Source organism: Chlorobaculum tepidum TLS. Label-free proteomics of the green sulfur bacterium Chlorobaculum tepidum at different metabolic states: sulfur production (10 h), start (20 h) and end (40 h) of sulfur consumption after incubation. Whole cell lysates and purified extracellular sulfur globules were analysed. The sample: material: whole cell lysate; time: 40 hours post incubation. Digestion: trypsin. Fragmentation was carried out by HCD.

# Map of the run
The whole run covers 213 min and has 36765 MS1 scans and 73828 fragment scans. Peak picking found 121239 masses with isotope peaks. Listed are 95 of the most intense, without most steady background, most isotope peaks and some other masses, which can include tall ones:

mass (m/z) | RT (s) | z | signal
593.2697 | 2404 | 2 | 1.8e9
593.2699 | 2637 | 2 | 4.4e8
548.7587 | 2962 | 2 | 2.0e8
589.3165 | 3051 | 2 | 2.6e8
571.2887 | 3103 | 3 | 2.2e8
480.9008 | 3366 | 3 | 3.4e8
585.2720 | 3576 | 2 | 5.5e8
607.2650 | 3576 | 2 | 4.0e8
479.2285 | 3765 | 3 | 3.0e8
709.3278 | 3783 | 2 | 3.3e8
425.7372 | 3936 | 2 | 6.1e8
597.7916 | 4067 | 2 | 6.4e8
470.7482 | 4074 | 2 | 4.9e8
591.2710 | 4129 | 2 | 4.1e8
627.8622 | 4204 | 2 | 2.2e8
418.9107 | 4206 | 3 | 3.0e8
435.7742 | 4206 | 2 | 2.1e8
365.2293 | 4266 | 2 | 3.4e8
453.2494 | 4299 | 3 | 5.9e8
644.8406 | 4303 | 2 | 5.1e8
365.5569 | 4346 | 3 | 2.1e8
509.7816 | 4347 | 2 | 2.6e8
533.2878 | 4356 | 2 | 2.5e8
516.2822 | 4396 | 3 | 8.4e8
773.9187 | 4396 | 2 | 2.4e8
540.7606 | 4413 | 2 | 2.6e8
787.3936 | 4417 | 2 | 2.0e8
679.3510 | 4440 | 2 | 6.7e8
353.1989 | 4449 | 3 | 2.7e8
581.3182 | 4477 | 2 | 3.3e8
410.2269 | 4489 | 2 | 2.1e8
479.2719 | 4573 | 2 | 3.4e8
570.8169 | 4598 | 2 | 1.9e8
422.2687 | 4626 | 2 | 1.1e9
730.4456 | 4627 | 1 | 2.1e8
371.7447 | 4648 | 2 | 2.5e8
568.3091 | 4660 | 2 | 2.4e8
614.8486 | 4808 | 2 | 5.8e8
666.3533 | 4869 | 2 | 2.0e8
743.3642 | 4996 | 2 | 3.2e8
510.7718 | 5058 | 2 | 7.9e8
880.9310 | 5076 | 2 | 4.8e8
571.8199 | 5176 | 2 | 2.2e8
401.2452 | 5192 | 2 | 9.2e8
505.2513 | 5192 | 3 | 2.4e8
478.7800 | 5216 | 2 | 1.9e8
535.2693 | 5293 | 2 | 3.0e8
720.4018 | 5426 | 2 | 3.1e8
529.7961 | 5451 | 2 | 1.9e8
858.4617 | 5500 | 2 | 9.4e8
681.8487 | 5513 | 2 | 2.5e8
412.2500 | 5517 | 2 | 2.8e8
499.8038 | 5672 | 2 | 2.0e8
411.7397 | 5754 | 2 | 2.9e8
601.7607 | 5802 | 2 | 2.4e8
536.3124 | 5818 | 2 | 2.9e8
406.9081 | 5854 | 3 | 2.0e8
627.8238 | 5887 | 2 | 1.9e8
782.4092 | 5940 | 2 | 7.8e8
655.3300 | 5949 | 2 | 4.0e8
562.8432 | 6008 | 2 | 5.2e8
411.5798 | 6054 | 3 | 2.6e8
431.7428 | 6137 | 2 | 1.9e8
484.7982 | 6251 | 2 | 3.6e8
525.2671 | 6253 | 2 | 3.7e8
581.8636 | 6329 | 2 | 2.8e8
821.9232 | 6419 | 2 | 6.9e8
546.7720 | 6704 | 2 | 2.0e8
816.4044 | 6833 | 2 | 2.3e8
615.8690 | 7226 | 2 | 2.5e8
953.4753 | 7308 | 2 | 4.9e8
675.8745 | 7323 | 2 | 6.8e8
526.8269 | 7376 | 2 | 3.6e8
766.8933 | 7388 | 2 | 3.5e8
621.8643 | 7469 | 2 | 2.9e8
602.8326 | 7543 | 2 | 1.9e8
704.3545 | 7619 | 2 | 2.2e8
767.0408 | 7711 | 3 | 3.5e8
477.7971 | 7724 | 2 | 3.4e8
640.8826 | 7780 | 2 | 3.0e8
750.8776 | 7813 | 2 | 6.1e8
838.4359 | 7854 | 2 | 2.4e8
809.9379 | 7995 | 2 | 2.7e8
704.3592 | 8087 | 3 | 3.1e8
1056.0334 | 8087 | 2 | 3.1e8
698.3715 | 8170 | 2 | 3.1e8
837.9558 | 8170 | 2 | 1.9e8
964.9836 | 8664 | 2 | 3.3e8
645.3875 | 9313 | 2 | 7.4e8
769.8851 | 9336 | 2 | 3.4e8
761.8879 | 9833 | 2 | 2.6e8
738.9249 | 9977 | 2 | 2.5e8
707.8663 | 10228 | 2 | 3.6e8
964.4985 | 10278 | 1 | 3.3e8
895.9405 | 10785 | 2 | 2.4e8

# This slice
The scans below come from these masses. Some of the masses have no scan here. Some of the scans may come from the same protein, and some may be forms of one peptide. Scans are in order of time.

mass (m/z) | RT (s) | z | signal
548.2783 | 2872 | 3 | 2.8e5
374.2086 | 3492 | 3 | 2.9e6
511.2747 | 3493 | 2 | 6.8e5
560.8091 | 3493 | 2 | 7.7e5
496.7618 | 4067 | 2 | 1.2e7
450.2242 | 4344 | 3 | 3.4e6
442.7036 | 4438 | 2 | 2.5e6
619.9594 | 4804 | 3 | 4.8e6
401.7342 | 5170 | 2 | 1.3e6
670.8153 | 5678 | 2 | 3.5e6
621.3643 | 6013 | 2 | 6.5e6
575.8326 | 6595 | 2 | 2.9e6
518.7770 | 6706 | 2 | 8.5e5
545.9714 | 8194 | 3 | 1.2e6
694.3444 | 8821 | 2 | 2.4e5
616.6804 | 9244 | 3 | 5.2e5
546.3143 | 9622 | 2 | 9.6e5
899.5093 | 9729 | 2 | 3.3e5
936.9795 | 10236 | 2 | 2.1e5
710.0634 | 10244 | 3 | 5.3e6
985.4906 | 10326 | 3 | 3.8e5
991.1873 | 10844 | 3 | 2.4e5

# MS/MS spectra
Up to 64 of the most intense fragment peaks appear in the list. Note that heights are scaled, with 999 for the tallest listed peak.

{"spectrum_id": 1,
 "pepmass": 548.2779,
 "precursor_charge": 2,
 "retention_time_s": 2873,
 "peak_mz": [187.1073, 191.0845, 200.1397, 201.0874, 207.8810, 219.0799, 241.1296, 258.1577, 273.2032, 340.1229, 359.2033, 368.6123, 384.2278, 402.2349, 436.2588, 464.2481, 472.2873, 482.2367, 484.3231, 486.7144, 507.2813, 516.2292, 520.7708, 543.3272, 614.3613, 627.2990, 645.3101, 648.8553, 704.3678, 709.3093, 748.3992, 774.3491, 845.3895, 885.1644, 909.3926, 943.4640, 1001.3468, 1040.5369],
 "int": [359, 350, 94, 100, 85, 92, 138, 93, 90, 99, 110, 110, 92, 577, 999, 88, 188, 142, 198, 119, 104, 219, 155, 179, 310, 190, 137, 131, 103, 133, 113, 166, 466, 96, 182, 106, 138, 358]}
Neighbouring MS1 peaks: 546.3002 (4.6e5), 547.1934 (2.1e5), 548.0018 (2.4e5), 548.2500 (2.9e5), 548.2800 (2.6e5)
Call: unknown

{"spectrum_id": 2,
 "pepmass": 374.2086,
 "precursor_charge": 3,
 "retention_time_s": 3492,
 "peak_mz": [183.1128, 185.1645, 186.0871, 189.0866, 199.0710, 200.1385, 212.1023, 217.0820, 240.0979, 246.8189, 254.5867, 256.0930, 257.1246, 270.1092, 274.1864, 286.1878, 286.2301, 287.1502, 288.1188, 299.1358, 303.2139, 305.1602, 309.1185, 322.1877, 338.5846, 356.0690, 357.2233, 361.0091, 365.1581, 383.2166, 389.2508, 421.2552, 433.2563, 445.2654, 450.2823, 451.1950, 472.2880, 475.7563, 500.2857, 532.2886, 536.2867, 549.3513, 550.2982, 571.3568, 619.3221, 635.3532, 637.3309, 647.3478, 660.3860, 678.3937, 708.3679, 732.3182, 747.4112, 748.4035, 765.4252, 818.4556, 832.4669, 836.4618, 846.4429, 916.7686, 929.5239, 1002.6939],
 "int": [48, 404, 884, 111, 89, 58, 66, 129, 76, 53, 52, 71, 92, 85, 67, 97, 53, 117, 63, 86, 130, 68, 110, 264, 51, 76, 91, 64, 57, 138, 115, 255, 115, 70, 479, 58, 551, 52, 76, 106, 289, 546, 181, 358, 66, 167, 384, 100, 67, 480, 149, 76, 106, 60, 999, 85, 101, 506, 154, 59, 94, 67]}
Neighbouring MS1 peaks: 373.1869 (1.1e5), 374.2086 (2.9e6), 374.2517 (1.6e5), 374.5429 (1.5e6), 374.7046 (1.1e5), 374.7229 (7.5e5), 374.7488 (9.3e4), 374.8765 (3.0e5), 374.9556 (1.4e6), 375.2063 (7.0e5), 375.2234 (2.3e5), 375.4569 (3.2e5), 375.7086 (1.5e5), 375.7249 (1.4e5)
Call: VANASEVFRK, almost certain, 99%
Assigned peaks: ANA internal 257.1246, ASE-18 internal 270.1092, y2-17 286.1878, ASE internal 288.1188, y2 303.2139, y6^2+ 383.2166, y3-17 433.2563, y3 450.2823, y8^2+ 475.7563, EVFR internal 532.2886, y4 549.3513, y5-18 660.3860, y5 678.3937, y6-18 747.4112, y6-17 748.4035, y6 765.4252, y7-18 818.4556, y7 836.4618

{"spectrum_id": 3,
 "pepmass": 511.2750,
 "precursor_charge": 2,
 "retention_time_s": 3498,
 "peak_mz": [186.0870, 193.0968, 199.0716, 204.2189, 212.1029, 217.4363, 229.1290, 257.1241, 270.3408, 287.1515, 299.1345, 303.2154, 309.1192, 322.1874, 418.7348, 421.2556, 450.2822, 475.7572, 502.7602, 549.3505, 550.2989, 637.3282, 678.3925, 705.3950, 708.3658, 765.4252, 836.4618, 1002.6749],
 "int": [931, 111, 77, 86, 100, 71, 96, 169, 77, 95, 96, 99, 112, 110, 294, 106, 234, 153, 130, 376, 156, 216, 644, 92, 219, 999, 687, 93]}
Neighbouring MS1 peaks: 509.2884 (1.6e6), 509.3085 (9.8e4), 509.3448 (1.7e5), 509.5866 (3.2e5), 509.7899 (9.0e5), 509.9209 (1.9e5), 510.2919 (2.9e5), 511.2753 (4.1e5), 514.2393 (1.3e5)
Compared with scan 2, this peptide measures about 99.07 Da lighter. The two peak together, so the shorter may have broken off the longer in the ion source. Shared peaks include scan 2's y2, y3, y4, y5, y6, y7 and y8^2+.
Call: ANASEVFRK, almost certain, 99%
Assigned peaks: b2 186.0870, a3 229.1290, b3 257.1241, y2 303.2154, y7^2+ 418.7348, y3 450.2822, y8^2+ 475.7572, precursor-17^2+ 502.7602, y4 549.3505, y5 678.3925, y6 765.4252, y7 836.4618

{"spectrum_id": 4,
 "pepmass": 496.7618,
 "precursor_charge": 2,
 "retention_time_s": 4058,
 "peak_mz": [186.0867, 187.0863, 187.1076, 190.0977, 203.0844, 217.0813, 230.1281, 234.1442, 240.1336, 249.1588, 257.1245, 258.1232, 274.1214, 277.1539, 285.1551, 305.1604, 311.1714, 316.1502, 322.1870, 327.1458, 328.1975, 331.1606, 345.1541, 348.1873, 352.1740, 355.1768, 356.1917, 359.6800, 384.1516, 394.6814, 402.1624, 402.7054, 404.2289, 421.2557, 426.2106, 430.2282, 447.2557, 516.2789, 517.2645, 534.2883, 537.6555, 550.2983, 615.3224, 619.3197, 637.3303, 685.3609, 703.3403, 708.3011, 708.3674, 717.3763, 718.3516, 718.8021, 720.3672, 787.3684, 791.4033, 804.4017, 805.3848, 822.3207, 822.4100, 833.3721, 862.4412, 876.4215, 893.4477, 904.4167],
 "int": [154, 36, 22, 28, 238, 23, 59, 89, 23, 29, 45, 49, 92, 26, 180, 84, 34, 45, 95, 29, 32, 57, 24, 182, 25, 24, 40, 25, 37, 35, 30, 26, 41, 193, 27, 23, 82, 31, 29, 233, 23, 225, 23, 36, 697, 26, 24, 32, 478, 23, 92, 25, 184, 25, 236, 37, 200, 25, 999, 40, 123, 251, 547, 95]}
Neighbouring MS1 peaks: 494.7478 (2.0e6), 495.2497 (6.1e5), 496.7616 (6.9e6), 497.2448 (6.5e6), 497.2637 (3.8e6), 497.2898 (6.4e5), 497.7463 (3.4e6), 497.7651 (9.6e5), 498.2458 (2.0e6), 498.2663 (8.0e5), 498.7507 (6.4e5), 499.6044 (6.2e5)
Relative to scan 2, the neutral mass is about 128.09 Da lighter. Moved by the same mass: that scan's y3 to 322.1870 (y2 here), y4 to 421.2557 (y3 here), y5 to 550.2983 (y4 here), y6 to 637.3303 (y5 here), y7 to 708.3674 (y6 here).
Call: VANASEVFR, almost certain, 99%
Assigned peaks: AN internal 186.0867, SE internal 217.0813, ANA internal 257.1245, b3 285.1551, y2-17 305.1604, SEV internal 316.1502, y2 322.1870, a4 328.1975, b4 356.1917, NASE internal 402.1624, y7-18^2+ 402.7054, y3-17 404.2289, y3 421.2557, y4 550.2983, y5-18 619.3197, y5 637.3303, y6 708.3674, y7-18 804.4017, y7-17 805.3848, y7 822.4100, y8-17 876.4215, y8 893.4477
Probably mixed in: MAAWSVNSK, 2+, precursor 497.24. Ions: b2 203.0844, y2 234.1442, b3 274.1214, y3 348.1873, y4 447.2557, y5 534.2883, y6 720.3672, y7 791.4033, y8 862.4412

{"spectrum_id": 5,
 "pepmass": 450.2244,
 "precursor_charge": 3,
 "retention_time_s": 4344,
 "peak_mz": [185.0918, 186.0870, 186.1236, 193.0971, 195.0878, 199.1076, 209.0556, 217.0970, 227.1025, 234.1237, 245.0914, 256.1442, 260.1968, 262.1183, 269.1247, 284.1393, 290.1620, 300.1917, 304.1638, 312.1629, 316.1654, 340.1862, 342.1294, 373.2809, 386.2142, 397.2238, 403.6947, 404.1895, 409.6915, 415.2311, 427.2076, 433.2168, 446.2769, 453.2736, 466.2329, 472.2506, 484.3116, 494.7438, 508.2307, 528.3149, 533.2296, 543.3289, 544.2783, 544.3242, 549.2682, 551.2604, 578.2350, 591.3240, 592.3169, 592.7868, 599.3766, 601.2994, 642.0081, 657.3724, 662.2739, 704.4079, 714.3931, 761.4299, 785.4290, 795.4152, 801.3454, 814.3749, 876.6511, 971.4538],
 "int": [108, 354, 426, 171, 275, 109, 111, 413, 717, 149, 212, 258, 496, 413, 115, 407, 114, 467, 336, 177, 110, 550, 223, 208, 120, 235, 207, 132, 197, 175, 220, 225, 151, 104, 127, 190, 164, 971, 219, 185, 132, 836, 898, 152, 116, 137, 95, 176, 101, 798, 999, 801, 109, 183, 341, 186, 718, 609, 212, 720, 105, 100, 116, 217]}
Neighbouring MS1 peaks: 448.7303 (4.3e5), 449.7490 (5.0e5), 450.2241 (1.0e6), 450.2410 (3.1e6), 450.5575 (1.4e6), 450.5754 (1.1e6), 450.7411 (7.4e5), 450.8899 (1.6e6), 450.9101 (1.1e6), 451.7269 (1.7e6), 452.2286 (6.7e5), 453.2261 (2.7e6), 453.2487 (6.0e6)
Call: FNVGLREENDR, almost certain, 99%
Assigned peaks: a2 234.1237, b2-17 245.0914, b2 262.1183, y3 404.1895, y6^2+ 409.6915, y7^2+ 466.2329, y8^2+ 494.7438, y4 533.2296, y9^2+ 544.2783, y10-17^2+ 592.7868, y10^2+ 601.2994, y5 662.2739, y6-17 801.3454, y8-17 971.4538
Probably mixed in: NAGNPWLK, 2+, precursor 450.24. Ions: b2 186.0870, y2 260.1968, y3 446.2769, y4 543.3289, y5 657.3724, y6 714.3931, y7 785.4290

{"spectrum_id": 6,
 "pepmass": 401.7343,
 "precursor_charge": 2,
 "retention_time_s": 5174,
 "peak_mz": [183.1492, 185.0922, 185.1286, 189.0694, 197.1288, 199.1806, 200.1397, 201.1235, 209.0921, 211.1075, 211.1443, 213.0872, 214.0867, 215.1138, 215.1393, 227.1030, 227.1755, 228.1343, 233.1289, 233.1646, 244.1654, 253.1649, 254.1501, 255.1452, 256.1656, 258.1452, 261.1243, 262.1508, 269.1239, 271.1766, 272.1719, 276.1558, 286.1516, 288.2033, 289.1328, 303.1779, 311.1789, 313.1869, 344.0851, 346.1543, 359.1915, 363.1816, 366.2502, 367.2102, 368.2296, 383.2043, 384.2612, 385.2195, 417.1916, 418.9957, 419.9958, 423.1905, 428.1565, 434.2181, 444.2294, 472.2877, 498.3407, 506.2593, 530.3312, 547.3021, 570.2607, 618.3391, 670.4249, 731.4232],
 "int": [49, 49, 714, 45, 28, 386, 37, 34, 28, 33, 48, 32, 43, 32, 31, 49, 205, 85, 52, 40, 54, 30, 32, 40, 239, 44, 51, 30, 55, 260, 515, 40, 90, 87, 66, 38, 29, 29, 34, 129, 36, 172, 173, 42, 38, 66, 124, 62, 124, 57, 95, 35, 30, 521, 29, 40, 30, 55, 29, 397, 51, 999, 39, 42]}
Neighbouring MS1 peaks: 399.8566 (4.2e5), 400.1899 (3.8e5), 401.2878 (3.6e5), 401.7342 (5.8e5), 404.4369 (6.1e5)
Call: ALALAGMR, almost certain, 99%
Assigned peaks: b2 185.1286, GM internal 189.0694, b3 256.1656, y2-17 289.1328, ALAG internal 313.1869, y3-17 346.1543, y3 363.1816, y4-17 417.1916, y4 434.2181, y5 547.3021, y6 618.3391, y7 731.4232

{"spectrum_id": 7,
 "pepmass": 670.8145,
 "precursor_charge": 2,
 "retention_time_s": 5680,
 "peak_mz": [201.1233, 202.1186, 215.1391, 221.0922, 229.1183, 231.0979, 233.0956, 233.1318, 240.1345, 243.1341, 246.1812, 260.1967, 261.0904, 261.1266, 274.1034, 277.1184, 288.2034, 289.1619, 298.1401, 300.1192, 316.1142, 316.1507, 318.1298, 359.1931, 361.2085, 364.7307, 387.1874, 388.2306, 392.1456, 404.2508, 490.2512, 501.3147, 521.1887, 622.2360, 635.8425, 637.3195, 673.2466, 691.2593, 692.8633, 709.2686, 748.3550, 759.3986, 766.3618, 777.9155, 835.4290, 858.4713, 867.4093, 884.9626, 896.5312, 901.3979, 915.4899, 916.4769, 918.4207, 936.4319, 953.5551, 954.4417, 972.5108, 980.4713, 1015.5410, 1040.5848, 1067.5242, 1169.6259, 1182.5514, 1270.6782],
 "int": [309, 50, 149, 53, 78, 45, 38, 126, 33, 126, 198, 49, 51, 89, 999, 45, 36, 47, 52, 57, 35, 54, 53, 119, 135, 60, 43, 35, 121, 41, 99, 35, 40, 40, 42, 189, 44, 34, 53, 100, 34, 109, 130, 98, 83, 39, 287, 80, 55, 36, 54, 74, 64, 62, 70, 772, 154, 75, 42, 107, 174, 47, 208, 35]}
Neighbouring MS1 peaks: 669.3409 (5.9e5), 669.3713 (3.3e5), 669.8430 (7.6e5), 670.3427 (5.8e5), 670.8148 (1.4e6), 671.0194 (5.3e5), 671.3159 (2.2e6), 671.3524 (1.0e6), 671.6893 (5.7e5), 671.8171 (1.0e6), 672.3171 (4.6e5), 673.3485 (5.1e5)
Call: SADLSTEFEDVK, almost certain, 99%
Assigned peaks: LS internal 201.1233, DL internal 229.1183, TE internal 231.0979, y2 246.1812, b3 274.1034, EF internal 277.1184, DLS-18 internal 298.1401, STE-18 internal 300.1192, DLS internal 316.1507, STE internal 318.1298, a4 359.1931, y3 361.2085, b4 387.1874, FED internal 392.1456, y4 490.2512, EFED internal 521.1887, y5 637.3195, y6-18 748.3550, y6 766.3618, y7 867.4093, y8-18 936.4319, y8 954.4417, y9 1067.5242, y10 1182.5514
Probably mixed in: YGM(+15.99)GGVEELVNR, 2+, precursor 670.32. Ions: b2 221.0922, y2 289.1619, y3 388.2306, y4 501.3147, y6 759.3986, y7 858.4713, y8 915.4899, y9 972.5108

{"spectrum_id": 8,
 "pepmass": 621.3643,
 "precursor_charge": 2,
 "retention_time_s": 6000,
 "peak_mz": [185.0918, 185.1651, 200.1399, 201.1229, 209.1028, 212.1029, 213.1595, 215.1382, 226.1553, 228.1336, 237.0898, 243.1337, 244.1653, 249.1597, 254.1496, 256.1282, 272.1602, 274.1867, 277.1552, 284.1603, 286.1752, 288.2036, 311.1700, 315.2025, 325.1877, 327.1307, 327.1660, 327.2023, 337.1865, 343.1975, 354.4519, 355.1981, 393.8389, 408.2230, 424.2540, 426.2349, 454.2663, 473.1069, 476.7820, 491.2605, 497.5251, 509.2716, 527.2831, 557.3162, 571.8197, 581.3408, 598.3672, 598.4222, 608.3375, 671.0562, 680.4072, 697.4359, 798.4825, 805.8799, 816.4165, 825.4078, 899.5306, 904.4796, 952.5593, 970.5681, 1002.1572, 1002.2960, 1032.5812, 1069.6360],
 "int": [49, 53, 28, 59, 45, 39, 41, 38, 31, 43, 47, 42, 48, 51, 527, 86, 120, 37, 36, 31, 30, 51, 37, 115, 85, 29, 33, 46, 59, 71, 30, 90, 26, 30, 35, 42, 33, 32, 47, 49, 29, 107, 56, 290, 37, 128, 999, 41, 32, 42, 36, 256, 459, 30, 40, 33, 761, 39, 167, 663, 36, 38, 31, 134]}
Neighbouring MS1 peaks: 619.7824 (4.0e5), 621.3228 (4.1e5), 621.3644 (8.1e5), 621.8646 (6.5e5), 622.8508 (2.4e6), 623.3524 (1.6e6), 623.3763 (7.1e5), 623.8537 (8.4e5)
Call: ATVATTVPNLVR, almost certain, 99%
Assigned peaks: LV-28 internal 185.1651, NL-28 internal 200.1399, TV internal 201.1229, PN internal 212.1029, LV internal 213.1595, NL internal 228.1336, a3 244.1653, b3-18 254.1496, b3 272.1602, y2 274.1867, VPN internal 311.1700, a4 315.2025, b4-18 325.1877, NLV internal 327.2023, b4 343.1975, VPNL internal 424.2540, b5-18 426.2349, y9-18^2+ 476.7820, b6-18 527.2831, y5-17 581.3408, y5 598.3672, y6-17 680.4072, y6 697.4359, y7 798.4825, y8 899.5306, y9-18 952.5593, y9 970.5681, y10 1069.6360

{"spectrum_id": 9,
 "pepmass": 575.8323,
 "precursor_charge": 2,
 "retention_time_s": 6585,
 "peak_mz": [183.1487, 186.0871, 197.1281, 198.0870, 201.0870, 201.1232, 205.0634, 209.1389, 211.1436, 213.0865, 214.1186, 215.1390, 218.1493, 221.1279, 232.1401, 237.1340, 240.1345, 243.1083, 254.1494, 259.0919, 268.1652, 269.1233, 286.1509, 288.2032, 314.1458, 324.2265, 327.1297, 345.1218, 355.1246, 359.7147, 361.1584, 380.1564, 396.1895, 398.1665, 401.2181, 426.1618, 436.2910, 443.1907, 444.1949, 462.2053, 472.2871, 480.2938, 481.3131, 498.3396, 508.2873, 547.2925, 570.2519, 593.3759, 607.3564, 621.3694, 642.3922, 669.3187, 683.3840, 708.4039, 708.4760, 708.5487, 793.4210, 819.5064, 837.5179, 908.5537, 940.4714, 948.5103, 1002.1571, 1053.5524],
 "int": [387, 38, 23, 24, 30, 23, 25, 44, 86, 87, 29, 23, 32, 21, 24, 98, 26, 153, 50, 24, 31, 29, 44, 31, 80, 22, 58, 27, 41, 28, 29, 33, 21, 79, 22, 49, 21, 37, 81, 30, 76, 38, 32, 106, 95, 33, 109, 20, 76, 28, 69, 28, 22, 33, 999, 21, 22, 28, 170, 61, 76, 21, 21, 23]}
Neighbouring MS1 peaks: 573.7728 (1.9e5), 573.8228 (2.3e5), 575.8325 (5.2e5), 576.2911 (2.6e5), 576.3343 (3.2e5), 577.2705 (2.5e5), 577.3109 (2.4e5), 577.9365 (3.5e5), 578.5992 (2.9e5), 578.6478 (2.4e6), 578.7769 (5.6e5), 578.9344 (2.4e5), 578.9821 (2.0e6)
Call: AGNAEPLPILR, almost certain, 99%
Assigned peaks: PL-28 internal 183.1487, NA internal 186.0871, AE internal 201.0870, PL internal 211.1436, b3 243.1083, a4 286.1509, y2 288.2032, b4 314.1458, LPI internal 324.2265, b5-17 426.1618, b5 443.1907, y4-17 481.3131, y4 498.3396, y6 708.4760, y7-18 819.5064, y7 837.5179, y8 908.5537

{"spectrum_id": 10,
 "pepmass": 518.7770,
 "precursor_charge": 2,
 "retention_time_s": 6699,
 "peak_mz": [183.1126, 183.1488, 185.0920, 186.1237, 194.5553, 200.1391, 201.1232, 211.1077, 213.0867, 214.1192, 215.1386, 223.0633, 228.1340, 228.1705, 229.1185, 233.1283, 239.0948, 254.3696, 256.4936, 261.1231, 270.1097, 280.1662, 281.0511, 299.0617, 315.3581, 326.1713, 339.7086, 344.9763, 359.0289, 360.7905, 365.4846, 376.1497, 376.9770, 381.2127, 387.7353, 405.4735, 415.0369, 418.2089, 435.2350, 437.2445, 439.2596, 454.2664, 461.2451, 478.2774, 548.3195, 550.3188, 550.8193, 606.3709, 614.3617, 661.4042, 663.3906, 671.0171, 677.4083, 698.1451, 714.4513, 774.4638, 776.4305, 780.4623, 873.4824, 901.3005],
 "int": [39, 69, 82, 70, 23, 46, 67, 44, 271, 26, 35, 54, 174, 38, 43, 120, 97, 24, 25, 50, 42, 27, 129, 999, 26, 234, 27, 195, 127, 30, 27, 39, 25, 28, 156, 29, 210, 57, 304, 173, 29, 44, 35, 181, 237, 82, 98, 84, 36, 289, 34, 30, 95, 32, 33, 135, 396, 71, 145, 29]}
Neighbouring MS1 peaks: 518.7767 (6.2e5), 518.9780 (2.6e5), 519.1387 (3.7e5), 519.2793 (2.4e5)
Call: YPDILPYR, almost certain, 99%
Assigned peaks: a2 233.1283, b2 261.1231, PDI internal 326.1713, b3 376.1497, y3-17 418.2089, y3 435.2350, y7^2+ 437.2445, y4 548.3195, y5 661.4042, y6 776.4305, y7 873.4824

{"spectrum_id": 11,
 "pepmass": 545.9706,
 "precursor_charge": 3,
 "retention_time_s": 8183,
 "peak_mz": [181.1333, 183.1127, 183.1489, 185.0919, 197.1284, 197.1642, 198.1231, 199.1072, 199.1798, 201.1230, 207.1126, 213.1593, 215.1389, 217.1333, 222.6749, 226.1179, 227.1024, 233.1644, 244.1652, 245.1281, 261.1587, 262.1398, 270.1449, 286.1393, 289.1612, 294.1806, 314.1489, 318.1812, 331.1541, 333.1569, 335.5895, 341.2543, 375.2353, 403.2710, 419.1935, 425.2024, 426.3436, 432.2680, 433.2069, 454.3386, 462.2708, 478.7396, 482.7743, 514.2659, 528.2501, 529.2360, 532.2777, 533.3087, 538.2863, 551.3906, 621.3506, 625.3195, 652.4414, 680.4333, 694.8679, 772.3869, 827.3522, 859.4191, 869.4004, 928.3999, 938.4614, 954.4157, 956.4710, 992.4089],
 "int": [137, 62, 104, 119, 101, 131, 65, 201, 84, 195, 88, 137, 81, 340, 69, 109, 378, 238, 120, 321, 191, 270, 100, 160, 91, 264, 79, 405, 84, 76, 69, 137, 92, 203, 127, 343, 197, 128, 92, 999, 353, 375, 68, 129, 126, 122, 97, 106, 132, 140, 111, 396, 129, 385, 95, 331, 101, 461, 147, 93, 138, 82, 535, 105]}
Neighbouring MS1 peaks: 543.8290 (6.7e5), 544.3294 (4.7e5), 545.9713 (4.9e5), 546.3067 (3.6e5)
Call: KVLIPEPSFSLYDK, almost certain, 99%
Assigned peaks: y2 262.1398, b3 341.2543, PSFS internal 419.1935, y3 425.2024, a4 426.3436, b4 454.3386, y8^2+ 478.7396, PSFSL internal 532.2777, y4 538.2863, b5 551.3906, y5 625.3195, a6 652.4414, b6 680.4333, y6 772.3869, y7 859.4191, y8-18 938.4614, y8 956.4710

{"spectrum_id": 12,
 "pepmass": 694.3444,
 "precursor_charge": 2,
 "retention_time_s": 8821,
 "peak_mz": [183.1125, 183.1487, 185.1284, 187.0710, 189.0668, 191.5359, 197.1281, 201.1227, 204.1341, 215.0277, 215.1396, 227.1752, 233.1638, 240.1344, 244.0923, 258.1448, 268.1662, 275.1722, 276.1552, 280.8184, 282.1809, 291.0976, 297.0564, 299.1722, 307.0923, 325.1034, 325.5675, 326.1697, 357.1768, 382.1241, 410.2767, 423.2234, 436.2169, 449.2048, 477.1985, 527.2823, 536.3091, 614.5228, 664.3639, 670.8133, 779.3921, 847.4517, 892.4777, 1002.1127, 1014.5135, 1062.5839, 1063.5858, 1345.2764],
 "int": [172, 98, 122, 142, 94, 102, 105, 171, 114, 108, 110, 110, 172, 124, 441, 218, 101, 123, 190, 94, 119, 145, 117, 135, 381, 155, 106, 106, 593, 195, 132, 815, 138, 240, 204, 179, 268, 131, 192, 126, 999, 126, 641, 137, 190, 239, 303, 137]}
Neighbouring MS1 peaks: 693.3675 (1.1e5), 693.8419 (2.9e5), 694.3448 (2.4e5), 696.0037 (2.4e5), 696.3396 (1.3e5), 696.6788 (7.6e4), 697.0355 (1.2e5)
Call: no confident match

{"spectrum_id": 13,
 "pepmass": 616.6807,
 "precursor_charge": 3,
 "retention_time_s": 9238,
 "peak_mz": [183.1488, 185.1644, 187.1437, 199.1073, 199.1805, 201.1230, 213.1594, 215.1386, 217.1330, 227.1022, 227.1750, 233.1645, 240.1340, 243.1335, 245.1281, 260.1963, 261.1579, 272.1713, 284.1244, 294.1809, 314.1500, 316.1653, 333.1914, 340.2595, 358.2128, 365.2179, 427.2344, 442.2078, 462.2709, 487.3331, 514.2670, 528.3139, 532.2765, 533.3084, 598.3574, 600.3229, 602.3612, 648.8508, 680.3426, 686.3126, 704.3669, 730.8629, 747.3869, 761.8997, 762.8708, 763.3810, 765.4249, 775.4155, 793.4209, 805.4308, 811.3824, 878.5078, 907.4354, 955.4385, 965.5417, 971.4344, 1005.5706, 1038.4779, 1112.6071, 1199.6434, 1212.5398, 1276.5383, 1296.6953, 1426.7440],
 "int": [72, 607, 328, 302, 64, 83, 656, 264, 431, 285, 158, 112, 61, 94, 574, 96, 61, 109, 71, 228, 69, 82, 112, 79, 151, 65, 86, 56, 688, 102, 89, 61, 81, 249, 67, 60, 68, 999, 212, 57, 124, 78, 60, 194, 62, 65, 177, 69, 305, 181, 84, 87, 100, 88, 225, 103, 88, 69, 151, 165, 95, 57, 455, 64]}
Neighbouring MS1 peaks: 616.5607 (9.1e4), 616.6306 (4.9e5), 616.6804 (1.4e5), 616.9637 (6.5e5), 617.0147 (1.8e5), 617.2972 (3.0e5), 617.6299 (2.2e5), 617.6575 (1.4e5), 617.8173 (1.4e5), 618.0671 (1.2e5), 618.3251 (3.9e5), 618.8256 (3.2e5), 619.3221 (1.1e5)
Call: VLIPEPSFSLYDKLAR, almost certain, 99%
Assigned peaks: a2 185.1644, b2 213.1594, y4 487.3331, PSFSL internal 532.2765, y10^2+ 600.3229, y5 602.3612, y11^2+ 648.8508, y12-18^2+ 704.3669, y13^2+ 761.8997, y6 765.4249, b14-17^2+ 793.4209, y7 878.5078, y8 965.5417, y9 1112.6071, y10 1199.6434, y11 1296.6953

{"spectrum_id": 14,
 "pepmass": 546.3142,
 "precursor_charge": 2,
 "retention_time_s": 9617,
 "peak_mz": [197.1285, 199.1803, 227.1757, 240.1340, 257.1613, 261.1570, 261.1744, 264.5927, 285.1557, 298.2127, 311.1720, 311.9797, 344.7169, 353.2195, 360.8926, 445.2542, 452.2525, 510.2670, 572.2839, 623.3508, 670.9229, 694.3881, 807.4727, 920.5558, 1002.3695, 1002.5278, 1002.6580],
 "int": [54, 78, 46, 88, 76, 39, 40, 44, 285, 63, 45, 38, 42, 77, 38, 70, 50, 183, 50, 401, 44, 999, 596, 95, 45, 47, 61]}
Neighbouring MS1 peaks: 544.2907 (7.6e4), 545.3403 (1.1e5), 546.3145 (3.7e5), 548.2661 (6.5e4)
Call: GNLLALFTSR, almost certain, 99%
Assigned peaks: LL-28 internal 199.1803, LL internal 227.1757, a3 257.1613, b3 285.1557, LLA internal 298.2127, b5-17 452.2525, y4 510.2670, y5 623.3508, y6 694.3881, y7 807.4727, y8 920.5558

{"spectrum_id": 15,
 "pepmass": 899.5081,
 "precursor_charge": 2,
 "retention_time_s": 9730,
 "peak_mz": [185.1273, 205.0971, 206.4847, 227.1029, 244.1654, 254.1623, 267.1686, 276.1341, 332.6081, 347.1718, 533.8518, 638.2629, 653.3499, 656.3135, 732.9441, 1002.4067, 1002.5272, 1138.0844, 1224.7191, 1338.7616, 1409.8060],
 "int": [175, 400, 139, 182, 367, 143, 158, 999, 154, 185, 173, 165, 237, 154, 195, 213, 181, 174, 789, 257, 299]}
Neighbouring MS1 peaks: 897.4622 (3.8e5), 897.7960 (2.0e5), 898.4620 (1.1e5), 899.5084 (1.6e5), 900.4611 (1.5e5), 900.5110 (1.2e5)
Call: GFAIANPELLAEISKPK, highly likely, 90%
Assigned peaks: AI internal 185.1273, b2 205.0971, PE internal 227.1029, y2 244.1654, b3 276.1341, PELLAE internal 653.3499, y11 1224.7191, y12 1338.7616, y13 1409.8060

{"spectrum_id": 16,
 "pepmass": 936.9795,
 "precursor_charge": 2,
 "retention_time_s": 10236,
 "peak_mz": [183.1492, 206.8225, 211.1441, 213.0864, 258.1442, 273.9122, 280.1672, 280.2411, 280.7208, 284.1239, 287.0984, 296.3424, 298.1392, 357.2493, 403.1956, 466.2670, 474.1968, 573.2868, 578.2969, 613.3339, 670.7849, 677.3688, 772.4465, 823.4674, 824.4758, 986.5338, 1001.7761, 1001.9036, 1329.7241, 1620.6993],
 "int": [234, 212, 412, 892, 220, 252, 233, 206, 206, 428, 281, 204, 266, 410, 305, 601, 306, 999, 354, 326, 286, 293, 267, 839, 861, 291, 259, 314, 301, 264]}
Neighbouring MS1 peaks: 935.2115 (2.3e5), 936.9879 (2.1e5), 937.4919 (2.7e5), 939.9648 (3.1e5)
Call: APDFNGTALYPLFGYVK, highly likely, 90%
Assigned peaks: b3 284.1239, y4 466.2670, PDFN internal 474.1968, PLFGY internal 578.2969, y5 613.3339, PLFGYV internal 677.3688, y7 823.4674, y7 iso1 824.4758, y8 986.5338

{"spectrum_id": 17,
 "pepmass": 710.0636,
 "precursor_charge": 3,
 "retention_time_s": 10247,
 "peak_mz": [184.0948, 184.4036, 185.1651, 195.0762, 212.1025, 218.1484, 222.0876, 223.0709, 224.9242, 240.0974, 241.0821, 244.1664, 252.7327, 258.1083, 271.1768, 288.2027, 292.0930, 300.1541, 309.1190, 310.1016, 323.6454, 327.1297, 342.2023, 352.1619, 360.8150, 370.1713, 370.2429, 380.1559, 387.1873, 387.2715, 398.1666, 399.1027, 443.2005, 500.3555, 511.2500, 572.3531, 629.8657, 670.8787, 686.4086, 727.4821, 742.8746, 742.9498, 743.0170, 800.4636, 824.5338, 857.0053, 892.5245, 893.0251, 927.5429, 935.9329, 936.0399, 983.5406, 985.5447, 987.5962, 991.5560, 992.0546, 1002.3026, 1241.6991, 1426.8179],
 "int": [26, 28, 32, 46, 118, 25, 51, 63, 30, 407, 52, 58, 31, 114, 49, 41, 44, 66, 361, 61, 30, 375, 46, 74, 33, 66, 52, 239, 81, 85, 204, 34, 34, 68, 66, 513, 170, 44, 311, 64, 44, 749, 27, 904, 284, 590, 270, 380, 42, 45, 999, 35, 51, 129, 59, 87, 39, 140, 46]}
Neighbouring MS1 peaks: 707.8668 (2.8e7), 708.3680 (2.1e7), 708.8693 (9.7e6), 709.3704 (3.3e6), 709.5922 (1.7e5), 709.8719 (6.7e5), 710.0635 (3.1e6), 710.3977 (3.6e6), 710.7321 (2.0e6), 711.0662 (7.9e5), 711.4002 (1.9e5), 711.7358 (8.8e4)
Call: EQSALDLIDRYPNLIVLR, almost certain, 99%
Assigned peaks: PN internal 212.1025, b2-18 240.0974, b2-17 241.0821, b2 258.1083, y2-17 271.1768, y2 288.2027, ALD internal 300.1541, b3-18 327.1297, LDL internal 342.2023, y3-17 370.2429, SALD internal 387.1873, y3 387.2715, b4-18 398.1666, y4 500.3555, b5-18 511.2500, y9^2+ 572.3531, y10^2+ 629.8657, y11^2+ 686.4086, y6 727.4821, y12^2+ 742.9498, y13^2+ 800.4636, y7 824.5338, y14^2+ 857.0053, y15^2+ 892.5245, y15^2+ iso1 893.0251, y16^2+ 936.0399, y8 987.5962, y17-17^2+ 991.5560, y17-17^2+ iso1 992.0546, y10-17 1241.6991

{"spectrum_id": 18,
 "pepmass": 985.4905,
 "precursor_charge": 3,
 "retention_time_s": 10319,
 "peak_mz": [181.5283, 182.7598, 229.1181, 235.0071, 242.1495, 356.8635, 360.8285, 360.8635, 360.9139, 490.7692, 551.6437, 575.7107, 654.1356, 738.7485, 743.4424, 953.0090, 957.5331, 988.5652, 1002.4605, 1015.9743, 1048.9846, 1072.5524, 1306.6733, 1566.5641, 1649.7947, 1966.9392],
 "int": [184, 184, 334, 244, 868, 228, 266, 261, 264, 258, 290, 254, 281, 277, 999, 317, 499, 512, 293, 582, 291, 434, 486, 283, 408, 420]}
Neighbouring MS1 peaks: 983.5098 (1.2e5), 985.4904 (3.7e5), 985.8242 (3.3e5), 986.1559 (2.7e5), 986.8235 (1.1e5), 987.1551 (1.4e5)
Call: LQQAGVVEVPM(+15.99)HDDLSFDVDAIIEAAR, highly likely, 90%
Assigned peaks: VE internal 229.1181, b2 242.1495, y7 743.4424, y9 957.5331, y18^2+ 1015.9743, b19^2+ 1048.9846, y10 1072.5524, y12 1306.6733, y15 1649.7947, y18-64 1966.9392

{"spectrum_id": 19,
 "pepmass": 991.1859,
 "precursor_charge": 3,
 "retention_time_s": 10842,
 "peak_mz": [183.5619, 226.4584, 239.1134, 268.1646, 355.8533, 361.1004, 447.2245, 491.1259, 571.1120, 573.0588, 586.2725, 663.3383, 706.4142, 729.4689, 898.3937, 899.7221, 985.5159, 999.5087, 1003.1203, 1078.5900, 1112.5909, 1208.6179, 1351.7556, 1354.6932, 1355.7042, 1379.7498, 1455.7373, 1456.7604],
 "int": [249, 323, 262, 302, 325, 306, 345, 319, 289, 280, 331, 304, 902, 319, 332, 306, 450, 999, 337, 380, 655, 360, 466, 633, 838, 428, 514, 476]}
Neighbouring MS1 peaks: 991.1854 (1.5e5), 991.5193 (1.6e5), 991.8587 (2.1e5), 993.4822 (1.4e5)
Call: GRIEAELTEIPGIHTFESDTNFLIIR, about even, 60%
Assigned peaks: IPG internal 268.1646, precursor-17^3+ 985.5159, b9 999.5087, y9 1078.5900, b10 1112.5909, a13 1351.7556, y11 1354.6932, y11 iso1 1355.7042, b13 1379.7498, y12 1455.7373

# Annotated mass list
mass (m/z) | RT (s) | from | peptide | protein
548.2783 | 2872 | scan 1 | unknown | -
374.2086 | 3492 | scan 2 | VANASEVFRK | hisC
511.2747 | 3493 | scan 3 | ANASEVFRK | hisC
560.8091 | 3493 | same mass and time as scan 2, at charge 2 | VANASEVFRK | hisC
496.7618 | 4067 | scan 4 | VANASEVFR | hisC
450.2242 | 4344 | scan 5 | FNVGLREENDR | hisC
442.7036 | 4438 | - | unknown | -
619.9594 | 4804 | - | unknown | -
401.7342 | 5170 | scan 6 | ALALAGMR | hisC
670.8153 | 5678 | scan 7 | SADLSTEFEDVK | Phosphate transport system permease protein PstA (Q8KDZ6)
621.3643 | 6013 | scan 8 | ATVATTVPNLVR | Major facilitator family transporter (Q4W539)
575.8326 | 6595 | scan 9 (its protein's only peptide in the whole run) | AGNAEPLPILR | SAM-dependent chlorinase/fluorinase (Q8KC75) (rests on one peptide)
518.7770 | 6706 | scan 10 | YPDILPYR | hisC
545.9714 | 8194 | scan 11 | KVLIPEPSFSLYDK | hisC
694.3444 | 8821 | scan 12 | unknown | -
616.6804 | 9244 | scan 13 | VLIPEPSFSLYDKLAR | hisC
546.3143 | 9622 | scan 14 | GNLLALFTSR | Major facilitator family transporter (Q4W539)
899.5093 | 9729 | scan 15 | GFAIANPELLAEISKPK | hisC
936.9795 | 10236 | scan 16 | APDFNGTALYPLFGYVK | Phosphate transport system permease protein PstA (Q8KDZ6)
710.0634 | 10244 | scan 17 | EQSALDLIDRYPNLIVLR | hisC
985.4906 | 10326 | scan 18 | LQQAGVVEVPM(+15.99)HDDLSFDVDAIIEAAR | hisC
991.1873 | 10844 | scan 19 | GRIEAELTEIPGIHTFESDTNFLIIR (uncertain) | hisC, if the peptide is right

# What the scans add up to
- Scans 2, 3, 4, 5, 6, 10, 11, 13, 15, 17 and 18: 11 peptides of Histidinol-phosphate aminotransferase (hisC, Q8KD01). These scans cover residues 53-60, 99-142, 190-207, 212-219, 221-237, 298-307 and 330-340 of its 348 residues. Scan 19 may belong here too.
- Scans 7 and 16: 2 peptides of Phosphate transport system permease protein PstA (CT0898, Q8KDZ6). These scans cover residues 100-111 and 172-188 of its 448 residues.
- Scans 8 and 14: 2 peptides of Major facilitator family transporter (CT1692.1, Q4W539). These scans cover residues 189-198 and 328-339 of its 395 residues.